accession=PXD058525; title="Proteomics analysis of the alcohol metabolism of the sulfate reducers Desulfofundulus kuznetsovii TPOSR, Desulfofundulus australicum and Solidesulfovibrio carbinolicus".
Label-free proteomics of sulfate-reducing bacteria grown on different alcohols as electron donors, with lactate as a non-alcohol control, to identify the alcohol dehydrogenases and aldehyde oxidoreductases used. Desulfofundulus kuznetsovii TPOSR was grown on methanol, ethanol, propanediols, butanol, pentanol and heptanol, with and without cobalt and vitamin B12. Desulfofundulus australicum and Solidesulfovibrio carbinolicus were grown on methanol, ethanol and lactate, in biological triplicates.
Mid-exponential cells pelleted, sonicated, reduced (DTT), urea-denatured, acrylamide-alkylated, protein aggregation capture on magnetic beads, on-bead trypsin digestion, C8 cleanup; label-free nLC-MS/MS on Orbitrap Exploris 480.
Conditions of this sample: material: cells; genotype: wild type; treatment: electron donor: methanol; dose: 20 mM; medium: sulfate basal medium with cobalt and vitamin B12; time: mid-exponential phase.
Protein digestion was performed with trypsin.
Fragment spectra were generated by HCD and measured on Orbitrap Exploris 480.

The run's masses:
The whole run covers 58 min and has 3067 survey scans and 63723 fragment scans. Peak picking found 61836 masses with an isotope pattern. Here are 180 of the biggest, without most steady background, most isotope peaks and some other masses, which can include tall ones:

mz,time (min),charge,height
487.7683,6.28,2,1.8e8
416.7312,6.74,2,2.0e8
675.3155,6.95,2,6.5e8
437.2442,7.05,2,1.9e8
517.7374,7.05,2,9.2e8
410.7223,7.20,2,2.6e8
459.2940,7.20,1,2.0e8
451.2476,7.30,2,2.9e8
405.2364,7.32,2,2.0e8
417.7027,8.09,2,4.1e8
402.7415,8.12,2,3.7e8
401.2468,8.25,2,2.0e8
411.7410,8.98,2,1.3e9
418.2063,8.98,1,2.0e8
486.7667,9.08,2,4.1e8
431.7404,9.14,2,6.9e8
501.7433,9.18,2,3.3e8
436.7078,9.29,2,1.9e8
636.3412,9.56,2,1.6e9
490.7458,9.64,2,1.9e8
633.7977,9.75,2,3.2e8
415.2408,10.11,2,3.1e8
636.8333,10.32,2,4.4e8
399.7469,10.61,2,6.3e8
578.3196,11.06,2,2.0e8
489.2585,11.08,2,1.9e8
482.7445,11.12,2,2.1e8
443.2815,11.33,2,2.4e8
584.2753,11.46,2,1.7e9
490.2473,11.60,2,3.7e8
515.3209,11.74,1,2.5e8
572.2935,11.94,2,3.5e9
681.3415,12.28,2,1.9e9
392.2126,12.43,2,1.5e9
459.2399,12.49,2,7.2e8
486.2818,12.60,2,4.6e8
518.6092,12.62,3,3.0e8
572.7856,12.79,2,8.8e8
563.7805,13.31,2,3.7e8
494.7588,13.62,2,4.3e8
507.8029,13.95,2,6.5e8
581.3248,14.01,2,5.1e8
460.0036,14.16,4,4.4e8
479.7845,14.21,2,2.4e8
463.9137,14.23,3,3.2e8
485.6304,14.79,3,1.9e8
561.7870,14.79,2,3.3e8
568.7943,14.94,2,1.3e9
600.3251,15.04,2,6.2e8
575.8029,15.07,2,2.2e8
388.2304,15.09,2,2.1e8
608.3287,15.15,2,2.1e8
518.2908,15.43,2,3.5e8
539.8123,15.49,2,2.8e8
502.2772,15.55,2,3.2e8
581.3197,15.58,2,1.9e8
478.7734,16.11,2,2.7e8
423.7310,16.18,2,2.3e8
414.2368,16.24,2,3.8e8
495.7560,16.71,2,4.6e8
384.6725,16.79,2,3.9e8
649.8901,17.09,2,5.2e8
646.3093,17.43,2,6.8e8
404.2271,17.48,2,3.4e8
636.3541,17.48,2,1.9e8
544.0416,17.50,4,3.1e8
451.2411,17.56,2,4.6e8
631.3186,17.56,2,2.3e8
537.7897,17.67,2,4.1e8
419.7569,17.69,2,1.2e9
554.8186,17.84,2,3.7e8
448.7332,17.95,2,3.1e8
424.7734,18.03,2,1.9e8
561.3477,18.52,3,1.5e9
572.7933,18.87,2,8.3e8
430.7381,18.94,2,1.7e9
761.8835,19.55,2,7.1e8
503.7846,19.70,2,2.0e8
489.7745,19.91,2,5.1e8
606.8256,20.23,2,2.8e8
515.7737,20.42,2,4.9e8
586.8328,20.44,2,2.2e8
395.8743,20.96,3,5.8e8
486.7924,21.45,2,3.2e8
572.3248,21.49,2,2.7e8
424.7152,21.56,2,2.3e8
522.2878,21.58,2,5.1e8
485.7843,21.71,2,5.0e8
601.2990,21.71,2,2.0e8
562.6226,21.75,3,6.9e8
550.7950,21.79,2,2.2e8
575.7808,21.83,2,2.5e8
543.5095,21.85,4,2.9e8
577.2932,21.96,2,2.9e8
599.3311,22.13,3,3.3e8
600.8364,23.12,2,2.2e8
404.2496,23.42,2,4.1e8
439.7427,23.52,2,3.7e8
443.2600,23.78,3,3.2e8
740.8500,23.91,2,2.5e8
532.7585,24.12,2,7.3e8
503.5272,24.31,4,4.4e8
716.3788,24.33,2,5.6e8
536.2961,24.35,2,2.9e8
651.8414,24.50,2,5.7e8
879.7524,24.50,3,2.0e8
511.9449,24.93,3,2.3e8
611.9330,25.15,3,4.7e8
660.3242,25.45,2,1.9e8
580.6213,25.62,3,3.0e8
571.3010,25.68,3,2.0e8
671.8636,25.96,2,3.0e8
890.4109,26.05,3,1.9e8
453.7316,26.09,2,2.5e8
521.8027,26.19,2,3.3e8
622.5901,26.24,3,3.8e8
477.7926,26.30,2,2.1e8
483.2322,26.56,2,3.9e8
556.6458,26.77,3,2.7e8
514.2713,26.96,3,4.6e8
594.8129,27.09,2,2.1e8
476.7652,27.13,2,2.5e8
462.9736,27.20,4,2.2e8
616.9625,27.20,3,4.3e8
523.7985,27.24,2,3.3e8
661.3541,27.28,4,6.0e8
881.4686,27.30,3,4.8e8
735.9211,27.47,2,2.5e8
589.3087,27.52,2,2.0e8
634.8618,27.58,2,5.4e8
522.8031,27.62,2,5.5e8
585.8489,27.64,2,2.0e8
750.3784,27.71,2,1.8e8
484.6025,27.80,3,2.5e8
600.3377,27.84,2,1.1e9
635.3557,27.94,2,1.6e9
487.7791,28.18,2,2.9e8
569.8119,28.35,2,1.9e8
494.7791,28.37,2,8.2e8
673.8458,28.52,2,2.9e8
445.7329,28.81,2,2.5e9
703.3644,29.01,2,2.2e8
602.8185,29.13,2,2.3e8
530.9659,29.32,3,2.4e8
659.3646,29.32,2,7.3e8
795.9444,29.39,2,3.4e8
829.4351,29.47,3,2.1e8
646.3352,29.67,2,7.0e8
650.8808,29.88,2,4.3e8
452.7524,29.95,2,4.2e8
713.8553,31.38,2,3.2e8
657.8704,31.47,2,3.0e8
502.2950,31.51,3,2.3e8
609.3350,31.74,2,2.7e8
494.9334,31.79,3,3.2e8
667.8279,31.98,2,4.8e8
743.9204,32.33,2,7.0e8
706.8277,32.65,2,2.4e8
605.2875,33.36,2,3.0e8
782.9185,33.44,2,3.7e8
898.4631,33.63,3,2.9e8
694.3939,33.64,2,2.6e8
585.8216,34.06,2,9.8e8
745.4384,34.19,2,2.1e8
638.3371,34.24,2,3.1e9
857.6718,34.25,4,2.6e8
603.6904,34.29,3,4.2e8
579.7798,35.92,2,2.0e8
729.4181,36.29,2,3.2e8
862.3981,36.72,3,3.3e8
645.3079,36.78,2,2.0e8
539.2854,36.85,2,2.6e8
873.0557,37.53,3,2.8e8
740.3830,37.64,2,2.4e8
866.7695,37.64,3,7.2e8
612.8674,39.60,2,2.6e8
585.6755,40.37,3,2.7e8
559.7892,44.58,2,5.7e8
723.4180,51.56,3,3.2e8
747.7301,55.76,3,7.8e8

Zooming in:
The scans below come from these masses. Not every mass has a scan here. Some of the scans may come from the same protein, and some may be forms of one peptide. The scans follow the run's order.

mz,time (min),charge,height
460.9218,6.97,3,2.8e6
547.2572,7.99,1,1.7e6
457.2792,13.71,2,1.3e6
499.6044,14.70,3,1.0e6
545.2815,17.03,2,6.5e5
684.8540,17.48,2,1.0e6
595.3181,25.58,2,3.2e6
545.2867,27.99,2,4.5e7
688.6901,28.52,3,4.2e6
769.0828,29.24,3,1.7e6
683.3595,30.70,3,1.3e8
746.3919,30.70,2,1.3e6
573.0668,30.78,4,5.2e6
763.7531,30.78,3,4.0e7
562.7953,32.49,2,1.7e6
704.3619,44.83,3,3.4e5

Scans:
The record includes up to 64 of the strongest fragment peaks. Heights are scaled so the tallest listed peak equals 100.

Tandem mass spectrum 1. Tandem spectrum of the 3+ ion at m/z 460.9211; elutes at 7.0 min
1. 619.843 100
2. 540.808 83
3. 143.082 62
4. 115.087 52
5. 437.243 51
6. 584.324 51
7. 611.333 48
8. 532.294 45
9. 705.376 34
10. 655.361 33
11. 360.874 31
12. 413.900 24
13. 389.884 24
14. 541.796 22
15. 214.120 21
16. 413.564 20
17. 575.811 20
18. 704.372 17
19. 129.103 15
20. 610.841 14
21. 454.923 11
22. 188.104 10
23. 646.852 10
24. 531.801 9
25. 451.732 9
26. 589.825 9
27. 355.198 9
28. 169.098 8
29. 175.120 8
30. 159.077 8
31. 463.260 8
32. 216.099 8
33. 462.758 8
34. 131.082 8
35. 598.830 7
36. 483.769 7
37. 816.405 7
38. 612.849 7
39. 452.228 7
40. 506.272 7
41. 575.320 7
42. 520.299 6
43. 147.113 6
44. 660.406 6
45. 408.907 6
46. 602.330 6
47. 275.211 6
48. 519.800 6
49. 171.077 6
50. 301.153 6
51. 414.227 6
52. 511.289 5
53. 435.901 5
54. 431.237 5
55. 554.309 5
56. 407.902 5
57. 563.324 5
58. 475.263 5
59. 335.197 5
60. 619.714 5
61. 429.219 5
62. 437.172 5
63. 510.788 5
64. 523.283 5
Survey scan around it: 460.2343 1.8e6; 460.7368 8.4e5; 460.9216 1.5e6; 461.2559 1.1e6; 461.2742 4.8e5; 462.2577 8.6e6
Likeliest peptide: AAASPGTRPGRPSR, probability 90%
From: Universal stress protein (C3Y92_15600, A0A4P6HP98, Solidesulfovibrio carbinolicus)
Peak labels:
115.087: a2
131.082: int(AS-CO)
143.082: b2
159.077: int(AS)
175.120: y1
214.120: b3
301.153: b4
335.197: y6^2+
389.884: y11^3+
413.564: y12^3+
413.900: y12^3+ isotope
437.243: y13^3+
454.923: p-H2O^3+
483.769: y9-NH3^2+
531.801: y10-H2O^2+
532.294: y10-NH3^2+
540.808: y10^2+
575.320: y11-H2O^2+
575.811: y11-NH3^2+
584.324: y11^2+
610.841: y12-H2O^2+
611.333: y12-NH3^2+
619.843: y12^2+
646.852: y13-NH3^2+
655.361: y13^2+

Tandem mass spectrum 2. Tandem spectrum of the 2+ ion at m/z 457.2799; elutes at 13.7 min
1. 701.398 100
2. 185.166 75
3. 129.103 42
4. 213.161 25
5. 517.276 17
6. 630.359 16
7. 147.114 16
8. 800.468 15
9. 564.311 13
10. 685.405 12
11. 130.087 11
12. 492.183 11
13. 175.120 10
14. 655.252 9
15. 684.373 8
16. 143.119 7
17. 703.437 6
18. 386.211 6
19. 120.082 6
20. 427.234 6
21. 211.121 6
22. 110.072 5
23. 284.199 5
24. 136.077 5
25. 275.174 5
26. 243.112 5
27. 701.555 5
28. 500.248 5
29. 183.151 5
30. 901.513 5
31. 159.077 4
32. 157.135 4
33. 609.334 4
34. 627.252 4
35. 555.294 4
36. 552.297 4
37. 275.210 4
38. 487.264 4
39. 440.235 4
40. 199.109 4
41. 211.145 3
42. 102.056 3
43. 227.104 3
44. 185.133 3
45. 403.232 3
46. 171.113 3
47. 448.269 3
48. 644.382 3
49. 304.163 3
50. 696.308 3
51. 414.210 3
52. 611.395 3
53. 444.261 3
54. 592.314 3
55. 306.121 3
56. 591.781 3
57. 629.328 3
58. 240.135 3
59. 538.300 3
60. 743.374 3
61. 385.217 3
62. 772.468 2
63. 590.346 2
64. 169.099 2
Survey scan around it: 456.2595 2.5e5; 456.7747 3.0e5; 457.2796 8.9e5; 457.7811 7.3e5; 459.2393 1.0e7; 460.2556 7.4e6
Likeliest peptide: LVALNQQK, probability 99%
From: N-acetyltransferase domain-containing protein (C3Y92_15895, A0A4V0YR56, Solidesulfovibrio carbinolicus)
Peak labels:
129.103: y1-H2O
130.087: y1-NH3
143.119: int(VA-CO)
147.114: y1
171.113: int(VA)
185.166: a2
213.161: b2
243.112: int(NQ)
275.174: y2
284.199: b3
403.232: y3
427.234: int(ALNQ)
448.269: p-H2O^2+
500.248: y4-NH3
517.276: y4
630.359: y5
684.373: y6-NH3
701.398: y6
800.468: y7

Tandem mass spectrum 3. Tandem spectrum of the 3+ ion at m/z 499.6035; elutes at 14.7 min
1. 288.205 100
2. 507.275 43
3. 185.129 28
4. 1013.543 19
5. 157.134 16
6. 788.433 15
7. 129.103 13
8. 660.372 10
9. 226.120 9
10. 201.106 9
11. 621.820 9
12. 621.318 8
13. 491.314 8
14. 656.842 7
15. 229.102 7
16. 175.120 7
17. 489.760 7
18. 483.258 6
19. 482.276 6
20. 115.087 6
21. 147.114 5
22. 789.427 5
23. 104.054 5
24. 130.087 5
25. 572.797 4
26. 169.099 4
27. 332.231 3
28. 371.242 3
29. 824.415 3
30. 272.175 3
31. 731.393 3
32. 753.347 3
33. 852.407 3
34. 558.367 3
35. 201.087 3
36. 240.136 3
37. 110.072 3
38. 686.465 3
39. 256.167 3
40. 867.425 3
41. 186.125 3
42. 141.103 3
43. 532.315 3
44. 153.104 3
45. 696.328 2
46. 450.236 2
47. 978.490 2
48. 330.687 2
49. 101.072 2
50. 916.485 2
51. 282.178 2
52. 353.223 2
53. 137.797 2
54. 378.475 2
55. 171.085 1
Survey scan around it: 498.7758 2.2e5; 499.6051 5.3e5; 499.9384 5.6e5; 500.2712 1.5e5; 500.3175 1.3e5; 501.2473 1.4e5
Likeliest peptide: LAAPMPQGAGAAEGKK, probability 99%
From: Universal stress protein (C3Y92_15600, A0A4P6HP98, Solidesulfovibrio carbinolicus)
Peak labels:
101.072: Q immonium
104.054: M immonium
129.103: y1-H2O
130.087: y1-NH3
141.103: int(AP-CO)
147.114: y1
157.134: a2
169.099: int(AP)
185.129: b2
186.125: int(GK)
201.087: int(AE)
201.106: int(PM-CO)
226.120: int(PQ)
229.102: int(PM)
240.136: int(AAP)
256.167: b3
330.687: y7^2+
332.231: y3
353.223: b4
450.236: y10-NH3^2+
507.275: y11^2+
532.315: y5
572.797: y12^2+
621.318: y13^2+
621.820: y13^2+ isotope
656.842: y14^2+
660.372: y7
788.433: y9
916.485: y10
1013.543: y11

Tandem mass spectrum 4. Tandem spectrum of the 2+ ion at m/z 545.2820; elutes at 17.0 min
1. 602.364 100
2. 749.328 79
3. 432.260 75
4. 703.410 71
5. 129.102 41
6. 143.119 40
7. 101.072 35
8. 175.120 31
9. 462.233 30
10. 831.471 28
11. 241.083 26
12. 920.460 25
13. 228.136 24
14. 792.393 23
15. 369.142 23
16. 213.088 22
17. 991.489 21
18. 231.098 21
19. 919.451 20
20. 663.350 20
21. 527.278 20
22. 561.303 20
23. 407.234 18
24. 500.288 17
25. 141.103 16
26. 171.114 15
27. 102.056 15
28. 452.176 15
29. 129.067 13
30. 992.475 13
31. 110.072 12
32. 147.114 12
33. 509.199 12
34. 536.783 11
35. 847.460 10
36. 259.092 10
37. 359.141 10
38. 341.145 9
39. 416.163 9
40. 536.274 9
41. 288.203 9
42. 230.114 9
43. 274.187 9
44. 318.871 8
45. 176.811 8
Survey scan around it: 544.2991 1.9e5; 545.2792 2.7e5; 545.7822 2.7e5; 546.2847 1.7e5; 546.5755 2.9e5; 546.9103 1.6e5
Likeliest peptide: EEQTGLGSIR, probability 95%
From: Uncharacterized conserved protein YloU, alkaline shock protein (Asp23) family (SAMN02745218_01910, A0A1M5AHA0, Desulfofundulus australicus)
Peak labels:
101.072: Q immonium
102.056: a1
143.119: int(GL-CO)
171.114: int(GL)
175.120: y1
228.136: int(GLG)
230.114: int(QT)
231.098: a2
241.083: b2-H2O
259.092: b2
288.203: y2
369.142: b3-H2O
407.234: y8-H2O^2+
432.260: y4
536.274: p-H2O^2+
602.364: y6
703.410: y7
831.471: y8

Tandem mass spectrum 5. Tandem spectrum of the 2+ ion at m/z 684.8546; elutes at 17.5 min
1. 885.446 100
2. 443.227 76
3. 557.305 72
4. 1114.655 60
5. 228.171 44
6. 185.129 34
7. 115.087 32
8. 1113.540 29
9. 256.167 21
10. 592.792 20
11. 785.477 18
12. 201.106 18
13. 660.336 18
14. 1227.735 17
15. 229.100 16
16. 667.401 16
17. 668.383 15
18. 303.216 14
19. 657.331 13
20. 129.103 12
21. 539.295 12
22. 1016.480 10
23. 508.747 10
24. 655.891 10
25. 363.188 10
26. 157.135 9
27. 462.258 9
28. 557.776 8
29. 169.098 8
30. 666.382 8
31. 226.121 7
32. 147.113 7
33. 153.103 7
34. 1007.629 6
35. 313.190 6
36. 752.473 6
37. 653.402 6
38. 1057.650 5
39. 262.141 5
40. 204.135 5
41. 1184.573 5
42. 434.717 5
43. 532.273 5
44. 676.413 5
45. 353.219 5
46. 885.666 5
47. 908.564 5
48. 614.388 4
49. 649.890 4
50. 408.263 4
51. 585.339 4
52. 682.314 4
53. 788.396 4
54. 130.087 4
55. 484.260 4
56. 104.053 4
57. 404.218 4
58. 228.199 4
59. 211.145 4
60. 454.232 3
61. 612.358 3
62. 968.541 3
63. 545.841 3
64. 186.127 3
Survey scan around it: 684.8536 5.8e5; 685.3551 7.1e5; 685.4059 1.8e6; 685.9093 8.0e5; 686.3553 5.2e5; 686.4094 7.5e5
Compared with scan 3, this peptide measures about 128.09 Da lighter. The peaks in common include scan 3's b2, b3, b4 and y1. Shifted by that mass: that scan's y3 to 204.135 (y2 here), y5 to 404.218 (y4 here), y7 to 532.273 (y6 here), y9 to 660.336 (y8 here), y10 to 788.396 (y9 here).
Likeliest peptide: LAAPMPQGAGAAEGK, probability 99%
From: Universal stress protein (C3Y92_15600, A0A4P6HP98, Solidesulfovibrio carbinolicus)
Peak labels:
104.053: M immonium
129.103: y1-H2O
130.087: y1-NH3
147.113: y1
157.135: a2
169.098: int(AP)
185.129: b2
201.106: int(PM-CO)
204.135: y2
226.121: int(PQ)
228.171: a3
229.100: int(PM)
256.167: b3
353.219: b4
404.218: y4
434.717: y10-NH3^2+
443.227: y10^2+
484.260: b5
508.747: y11^2+
532.273: y6
592.792: y13^2+
660.336: y8
788.396: y9
885.446: y10
1016.480: y11
1113.540: y12
1184.573: y13

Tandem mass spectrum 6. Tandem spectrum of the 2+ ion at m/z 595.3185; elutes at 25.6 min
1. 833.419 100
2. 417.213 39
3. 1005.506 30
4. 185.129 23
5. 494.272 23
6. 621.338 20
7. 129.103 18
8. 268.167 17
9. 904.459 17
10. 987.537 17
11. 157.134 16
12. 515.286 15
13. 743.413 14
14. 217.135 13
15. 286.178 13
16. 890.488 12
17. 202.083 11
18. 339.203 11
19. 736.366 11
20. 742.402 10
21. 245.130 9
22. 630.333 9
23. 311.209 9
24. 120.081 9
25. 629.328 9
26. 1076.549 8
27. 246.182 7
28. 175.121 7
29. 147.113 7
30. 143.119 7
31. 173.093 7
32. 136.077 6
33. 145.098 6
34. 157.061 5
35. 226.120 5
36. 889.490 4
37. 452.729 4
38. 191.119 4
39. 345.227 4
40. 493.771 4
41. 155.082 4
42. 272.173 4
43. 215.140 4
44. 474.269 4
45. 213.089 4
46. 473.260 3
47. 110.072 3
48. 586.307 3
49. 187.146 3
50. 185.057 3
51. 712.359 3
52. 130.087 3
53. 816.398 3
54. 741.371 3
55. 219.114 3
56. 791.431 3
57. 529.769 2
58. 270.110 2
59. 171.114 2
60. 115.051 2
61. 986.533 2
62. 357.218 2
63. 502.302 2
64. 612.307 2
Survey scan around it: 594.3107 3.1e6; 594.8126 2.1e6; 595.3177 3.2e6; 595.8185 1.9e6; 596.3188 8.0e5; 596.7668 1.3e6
Likeliest peptide: LATAPDFEAVR, probability 99%
From: N-acetyltransferase domain-containing protein (C3Y92_15895, A0A4V0YR56, Solidesulfovibrio carbinolicus)
Peak labels:
120.081: F immonium
143.119: int(AV-CO)
145.098: int(AT-CO)
155.082: int(AT-H2O)
157.134: a2
171.114: int(AV)
173.093: int(AT)
175.121: y1
185.129: b2
213.089: int(PD)
268.167: b3-H2O
286.178: b3
339.203: b4-H2O
345.227: y3
357.218: b4
417.213: y7^2+
452.729: y8^2+
474.269: y4
529.769: y10-H2O^2+
586.307: p-H2O^2+
621.338: y5
736.366: y6
816.398: y7-NH3
833.419: y7
904.459: y8
1005.506: y9
1076.549: y10

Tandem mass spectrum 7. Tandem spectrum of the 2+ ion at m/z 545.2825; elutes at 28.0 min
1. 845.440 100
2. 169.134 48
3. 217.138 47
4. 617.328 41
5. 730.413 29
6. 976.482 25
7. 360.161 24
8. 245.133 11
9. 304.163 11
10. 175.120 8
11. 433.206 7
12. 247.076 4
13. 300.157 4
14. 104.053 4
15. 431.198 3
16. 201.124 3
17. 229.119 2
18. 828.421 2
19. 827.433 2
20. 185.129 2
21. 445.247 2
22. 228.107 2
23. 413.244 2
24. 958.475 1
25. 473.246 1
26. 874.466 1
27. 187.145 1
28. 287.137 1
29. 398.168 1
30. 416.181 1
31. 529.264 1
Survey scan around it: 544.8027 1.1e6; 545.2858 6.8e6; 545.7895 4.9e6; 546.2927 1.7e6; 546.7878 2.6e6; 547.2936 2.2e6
Likeliest peptide: LMDLALEER, probability 90%
From: Ferritin (C3Y92_07995, A0A4P6HJX0, Solidesulfovibrio carbinolicus)
Peak labels:
104.053: M immonium
175.120: y1
185.129: int(LA)
201.124: int(DL-CO)
217.138: a2
229.119: int(DL)
245.133: b2
247.076: int(MD)
287.137: y2-NH3
300.157: int(DLA)
304.163: y2
360.161: b3
413.244: int(DLAL)
416.181: y3-NH3
431.198: int(MDLA)
433.206: y3
445.247: a4
473.246: b4
529.264: y4-NH3
617.328: y5
730.413: y6
827.433: y7-H2O
828.421: y7-NH3
845.440: y7
958.475: y8-H2O
976.482: y8

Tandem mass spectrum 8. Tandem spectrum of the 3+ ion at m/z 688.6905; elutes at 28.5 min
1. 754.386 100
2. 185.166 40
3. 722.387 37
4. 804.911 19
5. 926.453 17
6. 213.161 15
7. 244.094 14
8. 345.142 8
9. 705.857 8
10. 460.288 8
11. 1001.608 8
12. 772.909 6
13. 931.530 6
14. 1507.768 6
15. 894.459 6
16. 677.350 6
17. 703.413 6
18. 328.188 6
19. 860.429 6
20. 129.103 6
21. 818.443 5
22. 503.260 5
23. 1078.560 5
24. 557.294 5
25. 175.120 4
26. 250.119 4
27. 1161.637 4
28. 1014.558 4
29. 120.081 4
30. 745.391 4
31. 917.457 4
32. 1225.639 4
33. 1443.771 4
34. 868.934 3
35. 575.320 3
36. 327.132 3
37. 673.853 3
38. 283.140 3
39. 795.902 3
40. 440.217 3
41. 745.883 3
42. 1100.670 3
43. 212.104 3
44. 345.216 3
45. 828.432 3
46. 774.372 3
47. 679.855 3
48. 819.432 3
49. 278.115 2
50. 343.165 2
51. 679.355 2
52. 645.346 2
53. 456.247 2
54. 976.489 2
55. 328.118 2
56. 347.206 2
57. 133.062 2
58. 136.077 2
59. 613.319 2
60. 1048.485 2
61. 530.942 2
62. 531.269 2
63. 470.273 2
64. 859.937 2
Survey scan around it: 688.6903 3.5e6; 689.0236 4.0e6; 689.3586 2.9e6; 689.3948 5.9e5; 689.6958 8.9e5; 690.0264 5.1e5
Likeliest peptide: LVDQTPGGAFM(+15.99)LDKDLATR, probability 99%
From: Ferritin (C3Y92_07995, A0A4P6HJX0, Solidesulfovibrio carbinolicus)
Peak labels:
120.081: F immonium
175.120: y1
185.166: a2
212.104: int(PGG)
213.161: b2
244.094: int(DQ)
283.140: int(PGGA)
327.132: int(DQT-H2O)
328.188: b3
343.165: int(VDQ)
345.142: int(DQT)
347.206: y3
456.247: b4
460.288: y4
531.269: y9-NH3^2+
557.294: b5
575.320: y5
613.319: y10^2+
645.346: y12-CH4SO^2+
677.350: y12^2+
703.413: y6
705.857: y13^2+
722.387: y14-CH4SO^2+
754.386: y14^2+
772.909: y15-CH4SO^2+
795.902: y15-H2O^2+
804.911: y15^2+
818.443: y7
859.937: y16-H2O^2+
860.429: y16-NH3^2+
868.934: y16^2+
894.459: y17-CH4SO^2+
917.457: y17-H2O^2+
926.453: y17^2+
931.530: y8
1014.558: y9-CH4SO
1078.560: y9
1161.637: y10-CH4SO
1225.639: y10
1443.771: y14-CH4SO
1507.768: y14

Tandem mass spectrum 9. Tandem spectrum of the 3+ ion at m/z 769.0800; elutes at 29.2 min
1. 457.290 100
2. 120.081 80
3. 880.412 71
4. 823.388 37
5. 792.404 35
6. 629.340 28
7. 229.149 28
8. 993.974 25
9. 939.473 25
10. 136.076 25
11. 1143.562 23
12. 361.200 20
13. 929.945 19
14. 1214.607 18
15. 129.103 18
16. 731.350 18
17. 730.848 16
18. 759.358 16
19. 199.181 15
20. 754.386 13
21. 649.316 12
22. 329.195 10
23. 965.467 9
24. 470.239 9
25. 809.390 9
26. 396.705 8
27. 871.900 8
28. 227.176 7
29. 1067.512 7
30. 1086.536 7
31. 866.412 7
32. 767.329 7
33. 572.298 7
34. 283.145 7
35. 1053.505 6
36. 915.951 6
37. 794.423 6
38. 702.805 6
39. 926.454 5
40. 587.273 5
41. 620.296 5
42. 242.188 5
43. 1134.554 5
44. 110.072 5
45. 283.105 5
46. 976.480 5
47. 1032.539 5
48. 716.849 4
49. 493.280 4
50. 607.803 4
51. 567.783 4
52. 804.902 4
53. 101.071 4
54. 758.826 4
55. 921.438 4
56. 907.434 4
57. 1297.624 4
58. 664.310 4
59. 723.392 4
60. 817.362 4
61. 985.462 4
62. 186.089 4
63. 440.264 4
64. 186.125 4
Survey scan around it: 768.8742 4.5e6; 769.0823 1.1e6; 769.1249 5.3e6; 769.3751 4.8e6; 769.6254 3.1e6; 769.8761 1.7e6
Against scan 8, the neutral mass is about 241.17 Da heavier. The peaks in common include scan 8's y14^2+, y15^2+ and y17^2+.
Likeliest peptide: LKLVDQTPGGAFM(+15.99)LDKDLATR, probability 60%
From: Ferritin (C3Y92_07995, A0A4P6HJX0, Solidesulfovibrio carbinolicus), if the peptide is right
Peak labels:
101.071: Q immonium
120.081: F immonium
242.188: b2
329.195: y3-H2O
754.386: y14^2+
804.902: y15^2+
926.454: y17^2+
1032.539: y19^2+

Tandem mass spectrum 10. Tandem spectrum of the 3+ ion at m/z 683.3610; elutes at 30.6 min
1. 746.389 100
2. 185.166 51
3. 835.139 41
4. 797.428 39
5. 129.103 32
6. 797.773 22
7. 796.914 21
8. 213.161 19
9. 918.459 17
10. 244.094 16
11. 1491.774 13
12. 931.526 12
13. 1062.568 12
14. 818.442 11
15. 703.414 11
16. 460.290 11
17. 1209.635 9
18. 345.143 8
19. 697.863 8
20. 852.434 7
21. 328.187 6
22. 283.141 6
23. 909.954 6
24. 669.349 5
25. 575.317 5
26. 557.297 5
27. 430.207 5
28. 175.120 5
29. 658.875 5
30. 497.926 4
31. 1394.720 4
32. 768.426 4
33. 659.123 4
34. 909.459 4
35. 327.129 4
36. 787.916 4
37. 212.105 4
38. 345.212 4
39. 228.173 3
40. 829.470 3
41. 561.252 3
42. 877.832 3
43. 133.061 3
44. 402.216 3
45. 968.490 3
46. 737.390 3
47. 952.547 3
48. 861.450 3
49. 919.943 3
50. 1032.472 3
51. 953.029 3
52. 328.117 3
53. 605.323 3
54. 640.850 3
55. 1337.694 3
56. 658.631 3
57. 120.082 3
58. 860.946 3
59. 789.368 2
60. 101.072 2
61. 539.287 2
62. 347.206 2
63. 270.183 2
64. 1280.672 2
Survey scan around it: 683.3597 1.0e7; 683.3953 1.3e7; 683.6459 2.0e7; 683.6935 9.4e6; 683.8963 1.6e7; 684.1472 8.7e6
Relative to scan 8, this peptide measures about 15.99 Da lighter. Shared peaks include that scan's b5, y1, y3, y4, y5, y6, y7 and y8. Moved by the same mass, divided by the ion's charge: scan 8's y9 to 1062.568, y10 to 1209.635, y10^2+ to 605.323, y12^2+ to 669.349, y13^2+ to 697.863.
Likeliest peptide: LVDQTPGGAFMLDKDLATR, probability 99%
From: Ferritin (C3Y92_07995, A0A4P6HJX0, Solidesulfovibrio carbinolicus)
Peak labels:
101.072: Q immonium
120.082: F immonium
175.120: y1
185.166: a2
212.105: int(PGG)
213.161: b2
244.094: int(DQ)
283.141: int(PGGA)
327.129: int(DQT-H2O)
328.187: b3
345.143: int(DQT)
347.206: y3
460.290: y4
539.287: b5-H2O
557.297: b5
561.252: int(PGGAFM)
575.317: y5
605.323: y10^2+
669.349: y12^2+
697.863: y13^2+
703.414: y6
737.390: y14-H2O^2+
746.389: y14^2+
787.916: y15-H2O^2+
796.914: y15^2+
818.442: y7
852.434: y16-NH3^2+
860.946: y16^2+
861.450: y16^2+ isotope
909.459: y17-H2O^2+
909.954: y17-H2O^2+ isotope
918.459: y17^2+
931.526: y8
968.490: b10-H2O
1062.568: y9
1209.635: y10
1280.672: y11
1337.694: y12
1394.720: y13
1491.774: y14

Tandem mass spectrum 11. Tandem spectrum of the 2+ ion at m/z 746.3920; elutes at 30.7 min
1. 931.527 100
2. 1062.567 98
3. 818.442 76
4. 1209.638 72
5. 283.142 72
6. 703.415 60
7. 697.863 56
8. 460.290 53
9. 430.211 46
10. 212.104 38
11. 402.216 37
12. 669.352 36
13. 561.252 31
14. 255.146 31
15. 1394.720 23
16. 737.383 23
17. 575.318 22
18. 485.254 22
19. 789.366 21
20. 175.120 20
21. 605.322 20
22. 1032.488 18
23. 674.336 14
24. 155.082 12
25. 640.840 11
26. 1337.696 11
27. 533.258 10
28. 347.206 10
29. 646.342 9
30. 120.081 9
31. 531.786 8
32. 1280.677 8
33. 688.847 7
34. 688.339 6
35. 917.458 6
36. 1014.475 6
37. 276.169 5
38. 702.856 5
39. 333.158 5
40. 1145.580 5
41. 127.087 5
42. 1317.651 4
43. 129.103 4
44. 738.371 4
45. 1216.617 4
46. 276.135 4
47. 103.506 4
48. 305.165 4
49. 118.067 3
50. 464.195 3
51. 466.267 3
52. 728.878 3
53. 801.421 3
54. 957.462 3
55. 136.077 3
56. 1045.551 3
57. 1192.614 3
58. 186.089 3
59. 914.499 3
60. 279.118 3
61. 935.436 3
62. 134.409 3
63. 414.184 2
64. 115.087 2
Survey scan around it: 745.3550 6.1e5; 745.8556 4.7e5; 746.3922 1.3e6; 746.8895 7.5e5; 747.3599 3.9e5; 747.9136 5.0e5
Compared with scan 10, the neutral mass is about 556.29 Da lighter. The two peak together, so the shorter may have broken off the longer in the ion source. The peaks in common include scan 10's y9, y10, y10^2+, y11, y12, y12^2+, y13 and y13^2+.
Likeliest peptide: PGGAFMLDKDLATR, probability 99%
From: Ferritin (C3Y92_07995, A0A4P6HJX0, Solidesulfovibrio carbinolicus)
Peak labels:
120.081: F immonium
127.087: a2
155.082: b2
175.120: y1
186.089: int(GGA)
212.104: b3
255.146: a4
276.135: int(GAF)
276.169: y2
279.118: int(FM)
283.142: b4
333.158: int(GGAF)
347.206: y3
402.216: a5
430.211: b5
460.290: y4
466.267: y8^2+
531.786: y9^2+
533.258: a6
561.252: b6
575.318: y5
605.322: y10^2+
640.840: y11^2+
646.342: a7
669.352: y12^2+
674.336: b7
697.863: y13^2+
703.415: y6
737.383: p-H2O^2+
789.366: b8
801.421: y7-NH3
818.442: y7
914.499: y8-NH3
917.458: b9
931.527: y8
1014.475: b10-H2O
1032.488: b10
1045.551: y9-NH3
1062.567: y9
1145.580: b11
1192.614: y10-NH3
1209.638: y10
1216.617: b12
1280.677: y11
1317.651: b13
1337.696: y12
1394.720: y13

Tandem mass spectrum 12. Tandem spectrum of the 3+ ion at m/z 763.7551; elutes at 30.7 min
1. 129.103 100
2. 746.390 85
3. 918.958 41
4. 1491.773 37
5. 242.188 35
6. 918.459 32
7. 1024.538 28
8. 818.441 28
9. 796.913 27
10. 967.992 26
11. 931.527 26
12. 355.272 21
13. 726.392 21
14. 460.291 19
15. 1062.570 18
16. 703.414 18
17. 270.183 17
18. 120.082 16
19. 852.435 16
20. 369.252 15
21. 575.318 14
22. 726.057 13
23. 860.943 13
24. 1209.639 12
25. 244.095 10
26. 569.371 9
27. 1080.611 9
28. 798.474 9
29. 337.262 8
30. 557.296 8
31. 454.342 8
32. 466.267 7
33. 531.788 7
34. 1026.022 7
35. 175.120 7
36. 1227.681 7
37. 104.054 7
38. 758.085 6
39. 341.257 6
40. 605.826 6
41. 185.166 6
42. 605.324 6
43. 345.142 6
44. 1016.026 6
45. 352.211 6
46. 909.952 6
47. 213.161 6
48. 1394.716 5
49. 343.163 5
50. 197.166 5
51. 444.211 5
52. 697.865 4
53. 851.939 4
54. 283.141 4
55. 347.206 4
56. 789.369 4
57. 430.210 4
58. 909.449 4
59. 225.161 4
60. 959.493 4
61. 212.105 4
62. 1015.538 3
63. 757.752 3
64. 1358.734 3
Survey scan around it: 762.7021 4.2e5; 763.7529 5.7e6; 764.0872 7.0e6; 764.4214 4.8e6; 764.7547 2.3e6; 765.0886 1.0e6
Relative to scan 10, this peptide measures about 241.18 Da heavier. Recurring here: scan 10's y10^2+, y13, y13^2+, y14, y14^2+, y15^2+, y16^2+ and y17^2+. Moved by the same mass: that scan's b2 to 454.342 (b4 here), b3 to 569.371 (b5 here), b5 to 798.474 (b7 here).
Likeliest peptide: LKLVDQTPGGAFMLDKDLATR, probability 99%
From: Ferritin (C3Y92_07995, A0A4P6HJX0, Solidesulfovibrio carbinolicus)
Peak labels:
104.054: M immonium
120.082: F immonium
175.120: y1
185.166: int(LV-CO)
212.105: int(PGG)
213.161: int(LV)
225.161: b2-NH3
242.188: b2
244.095: int(DQ)
283.141: int(PGGA)
337.262: b3-H2O
341.257: int(KLV)
343.163: int(VDQ)
345.142: int(DQT)
347.206: y3
352.211: y6^2+
355.272: b3
430.210: int(PGGAF)
444.211: int(VDQT)
454.342: b4
460.291: y4
466.267: y8^2+
531.788: y9^2+
569.371: b5
575.318: y5
605.324: y10^2+
605.826: b12-NH3^2+
697.865: y13^2+
703.414: y6
726.057: y20^3+
726.392: y20^3+ isotope
746.390: y14^2+
757.752: p-H2O^3+
758.085: p-H2O^3+ isotope
796.913: y15^2+
798.474: b7
818.441: y7
851.939: y16-H2O^2+
852.435: y16-NH3^2+
860.943: y16^2+
909.449: y17-H2O^2+
909.952: y17-NH3^2+
918.459: y17^2+
918.958: y17^2+ isotope
931.527: y8
967.992: y18^2+
1015.538: y19-H2O^2+
1016.026: y19-NH3^2+
1024.538: y19^2+
1062.570: y9
1080.611: b11
1209.639: y10
1227.681: b12
1358.734: b13
1394.716: y13
1491.773: y14

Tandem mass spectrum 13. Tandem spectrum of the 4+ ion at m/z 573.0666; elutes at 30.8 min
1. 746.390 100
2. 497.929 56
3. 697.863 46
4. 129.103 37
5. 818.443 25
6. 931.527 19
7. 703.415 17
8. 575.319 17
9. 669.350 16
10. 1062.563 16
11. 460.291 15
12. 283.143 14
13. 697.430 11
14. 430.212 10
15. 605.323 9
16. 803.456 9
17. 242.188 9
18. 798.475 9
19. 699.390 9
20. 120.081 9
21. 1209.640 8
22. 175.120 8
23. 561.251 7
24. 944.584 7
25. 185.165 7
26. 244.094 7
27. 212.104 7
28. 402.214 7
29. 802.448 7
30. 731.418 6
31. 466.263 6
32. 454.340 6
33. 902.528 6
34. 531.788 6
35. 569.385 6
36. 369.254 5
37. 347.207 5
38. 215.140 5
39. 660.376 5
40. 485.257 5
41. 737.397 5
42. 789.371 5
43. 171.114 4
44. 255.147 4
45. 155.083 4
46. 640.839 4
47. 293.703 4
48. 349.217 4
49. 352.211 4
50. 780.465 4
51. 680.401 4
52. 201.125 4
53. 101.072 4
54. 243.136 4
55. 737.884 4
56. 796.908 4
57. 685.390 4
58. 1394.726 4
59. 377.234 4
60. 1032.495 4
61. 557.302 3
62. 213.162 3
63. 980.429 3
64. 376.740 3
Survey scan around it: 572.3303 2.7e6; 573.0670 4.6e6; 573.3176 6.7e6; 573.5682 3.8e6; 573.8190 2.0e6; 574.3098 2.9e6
Same neutral mass as scan 12, at another charge and at about the same time. Recurring here: scan 12's y9, y9^2+, y10, y10^2+, y13, y13^2+, y14^2+ and y15^2+.
Likeliest peptide: LKLVDQTPGGAFMLDKDLATR, probability 99%
From: Ferritin (C3Y92_07995, A0A4P6HJX0, Solidesulfovibrio carbinolicus)
Peak labels:
101.072: Q immonium
120.081: F immonium
155.083: int(PG)
175.120: y1
185.165: int(LV-CO)
212.104: int(PGG)
213.162: int(LV)
242.188: b2
244.094: int(DQ)
283.143: int(PGGA)
347.207: y3
349.217: b6^2+
352.211: y6^2+
430.212: int(PGGAF)
454.340: b4
460.291: y4
466.263: y8^2+
497.929: y14^3+
531.788: y9^2+
557.302: y5-H2O
561.251: int(PGGAFM)
575.319: y5
605.323: y10^2+
640.839: y11^2+
669.350: y12^2+
680.401: b6-NH3
697.430: b6
697.863: y13^2+
703.415: y6
746.390: y14^2+
780.465: b7-H2O
796.908: y15^2+
798.475: b7
818.443: y7
931.527: y8
1062.563: y9
1209.640: y10
1394.726: y13

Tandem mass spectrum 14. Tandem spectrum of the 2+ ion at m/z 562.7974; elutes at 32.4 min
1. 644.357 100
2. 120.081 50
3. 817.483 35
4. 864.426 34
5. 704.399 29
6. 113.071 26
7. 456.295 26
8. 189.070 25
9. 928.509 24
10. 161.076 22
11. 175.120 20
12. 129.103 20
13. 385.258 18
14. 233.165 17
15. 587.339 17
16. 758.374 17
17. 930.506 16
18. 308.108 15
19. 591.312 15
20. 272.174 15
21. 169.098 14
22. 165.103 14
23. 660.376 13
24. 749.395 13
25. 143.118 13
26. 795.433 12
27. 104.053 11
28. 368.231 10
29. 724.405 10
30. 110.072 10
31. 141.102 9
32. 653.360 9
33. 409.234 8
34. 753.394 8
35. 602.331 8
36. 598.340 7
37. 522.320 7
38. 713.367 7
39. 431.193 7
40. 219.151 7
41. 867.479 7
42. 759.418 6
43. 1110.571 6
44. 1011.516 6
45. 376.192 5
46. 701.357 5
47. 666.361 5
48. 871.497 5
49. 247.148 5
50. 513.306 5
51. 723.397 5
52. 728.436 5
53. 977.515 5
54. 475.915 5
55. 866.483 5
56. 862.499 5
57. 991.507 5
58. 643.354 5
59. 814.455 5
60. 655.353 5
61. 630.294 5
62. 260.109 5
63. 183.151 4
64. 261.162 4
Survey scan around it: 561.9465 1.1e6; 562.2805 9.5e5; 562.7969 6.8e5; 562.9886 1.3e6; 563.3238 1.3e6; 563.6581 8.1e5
Likeliest peptide: LFDFAQVER, probability 95%
From: N-acetyltransferase domain-containing protein (C3Y92_15895, A0A4V0YR56, Solidesulfovibrio carbinolicus)
Peak labels:
120.081: F immonium
175.120: y1
233.165: a2
261.162: b2
376.192: b3
602.331: y5
749.395: y6
864.426: y7
Likely co-fragmented peptide: GKDIVFVGGGIGMAPLR/3 at m/z 562.99, with y3 385.258, y4 456.295, b5 513.306, y5 587.339, y6 644.357, b6 660.376, y10 928.509, b10 930.506

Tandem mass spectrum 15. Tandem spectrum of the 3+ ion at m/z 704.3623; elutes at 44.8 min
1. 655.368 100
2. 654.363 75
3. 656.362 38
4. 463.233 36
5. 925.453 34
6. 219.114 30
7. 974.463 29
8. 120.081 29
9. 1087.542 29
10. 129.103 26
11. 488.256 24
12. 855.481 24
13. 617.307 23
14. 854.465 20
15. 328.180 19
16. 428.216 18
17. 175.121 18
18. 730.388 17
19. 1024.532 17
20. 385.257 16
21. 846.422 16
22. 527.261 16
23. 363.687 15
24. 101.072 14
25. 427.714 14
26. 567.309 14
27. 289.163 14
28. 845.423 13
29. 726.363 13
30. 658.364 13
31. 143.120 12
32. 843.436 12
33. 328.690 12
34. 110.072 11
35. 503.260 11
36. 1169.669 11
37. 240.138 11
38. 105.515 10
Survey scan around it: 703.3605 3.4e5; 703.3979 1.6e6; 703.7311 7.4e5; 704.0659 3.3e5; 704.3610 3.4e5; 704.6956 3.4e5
Likeliest peptide: HFLEQAQAVLEDLEAQGGR, probability 99%
From: diguanylate cyclase (C3Y92_16785, A0A4P6HNJ4, Solidesulfovibrio carbinolicus)
Peak labels:
101.072: Q immonium
110.072: H immonium
120.081: F immonium
175.121: y1
289.163: y3
363.687: b6^2+
427.714: b7^2+
463.233: b8^2+
488.256: y5
527.261: b4
617.307: y6
726.363: b6
730.388: y7
845.423: y8
925.453: b8
974.463: y9
1024.532: b9
1087.542: y10

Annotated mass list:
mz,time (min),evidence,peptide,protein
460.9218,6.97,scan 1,AAASPGTRPGRPSR,Universal stress protein (A0A4P6HP98)
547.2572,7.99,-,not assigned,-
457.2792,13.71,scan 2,LVALNQQK,N-acetyltransferase domain-containing protein (A0A4V0YR56)
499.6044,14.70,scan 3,LAAPMPQGAGAAEGKK,Universal stress protein (A0A4P6HP98)
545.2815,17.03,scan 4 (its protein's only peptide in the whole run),EEQTGLGSIR,"Uncharacterized conserved protein YloU, alkaline shock protein (Asp23) family (A0A1M5AHA0) (rests on one peptide)"
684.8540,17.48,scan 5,LAAPMPQGAGAAEGK,Universal stress protein (A0A4P6HP98)
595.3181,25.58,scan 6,LATAPDFEAVR,N-acetyltransferase domain-containing protein (A0A4V0YR56)
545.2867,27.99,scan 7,LMDLALEER,Ferritin (A0A4P6HJX0)
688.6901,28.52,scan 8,LVDQTPGGAFM(+15.99)LDKDLATR,Ferritin (A0A4P6HJX0)
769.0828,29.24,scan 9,LKLVDQTPGGAFM(+15.99)LDKDLATR (uncertain),"Ferritin (A0A4P6HJX0), if the peptide is right"
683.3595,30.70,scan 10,LVDQTPGGAFMLDKDLATR,Ferritin (A0A4P6HJX0)
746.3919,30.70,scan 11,PGGAFMLDKDLATR,Ferritin (A0A4P6HJX0)
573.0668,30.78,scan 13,LKLVDQTPGGAFMLDKDLATR,Ferritin (A0A4P6HJX0)
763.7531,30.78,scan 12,LKLVDQTPGGAFMLDKDLATR,Ferritin (A0A4P6HJX0)
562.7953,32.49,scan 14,LFDFAQVER,N-acetyltransferase domain-containing protein (A0A4V0YR56)
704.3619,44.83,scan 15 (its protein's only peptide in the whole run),HFLEQAQAVLEDLEAQGGR,diguanylate cyclase (A0A4P6HNJ4) (rests on one peptide)

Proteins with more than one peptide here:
- Scans 1, 3 and 5: 3 peptides of Universal stress protein (C3Y92_15600, A0A4P6HP98, Solidesulfovibrio carbinolicus). These scans cover residues 7-20 and 64-79 of its 200 residues.
- Scans 2, 6 and 14: 3 peptides of N-acetyltransferase domain-containing protein (C3Y92_15895, A0A4V0YR56, Solidesulfovibrio carbinolicus). These scans cover residues 140-147, 317-325 and 398-408 of its 430 residues.
- Scans 7, 8, 10, 11, 12 and 13: 4 peptides of Ferritin (C3Y92_07995, A0A4P6HJX0, Solidesulfovibrio carbinolicus). These scans cover residues 104-112 and 141-161 of its 169 residues. Scan 9 may belong here too.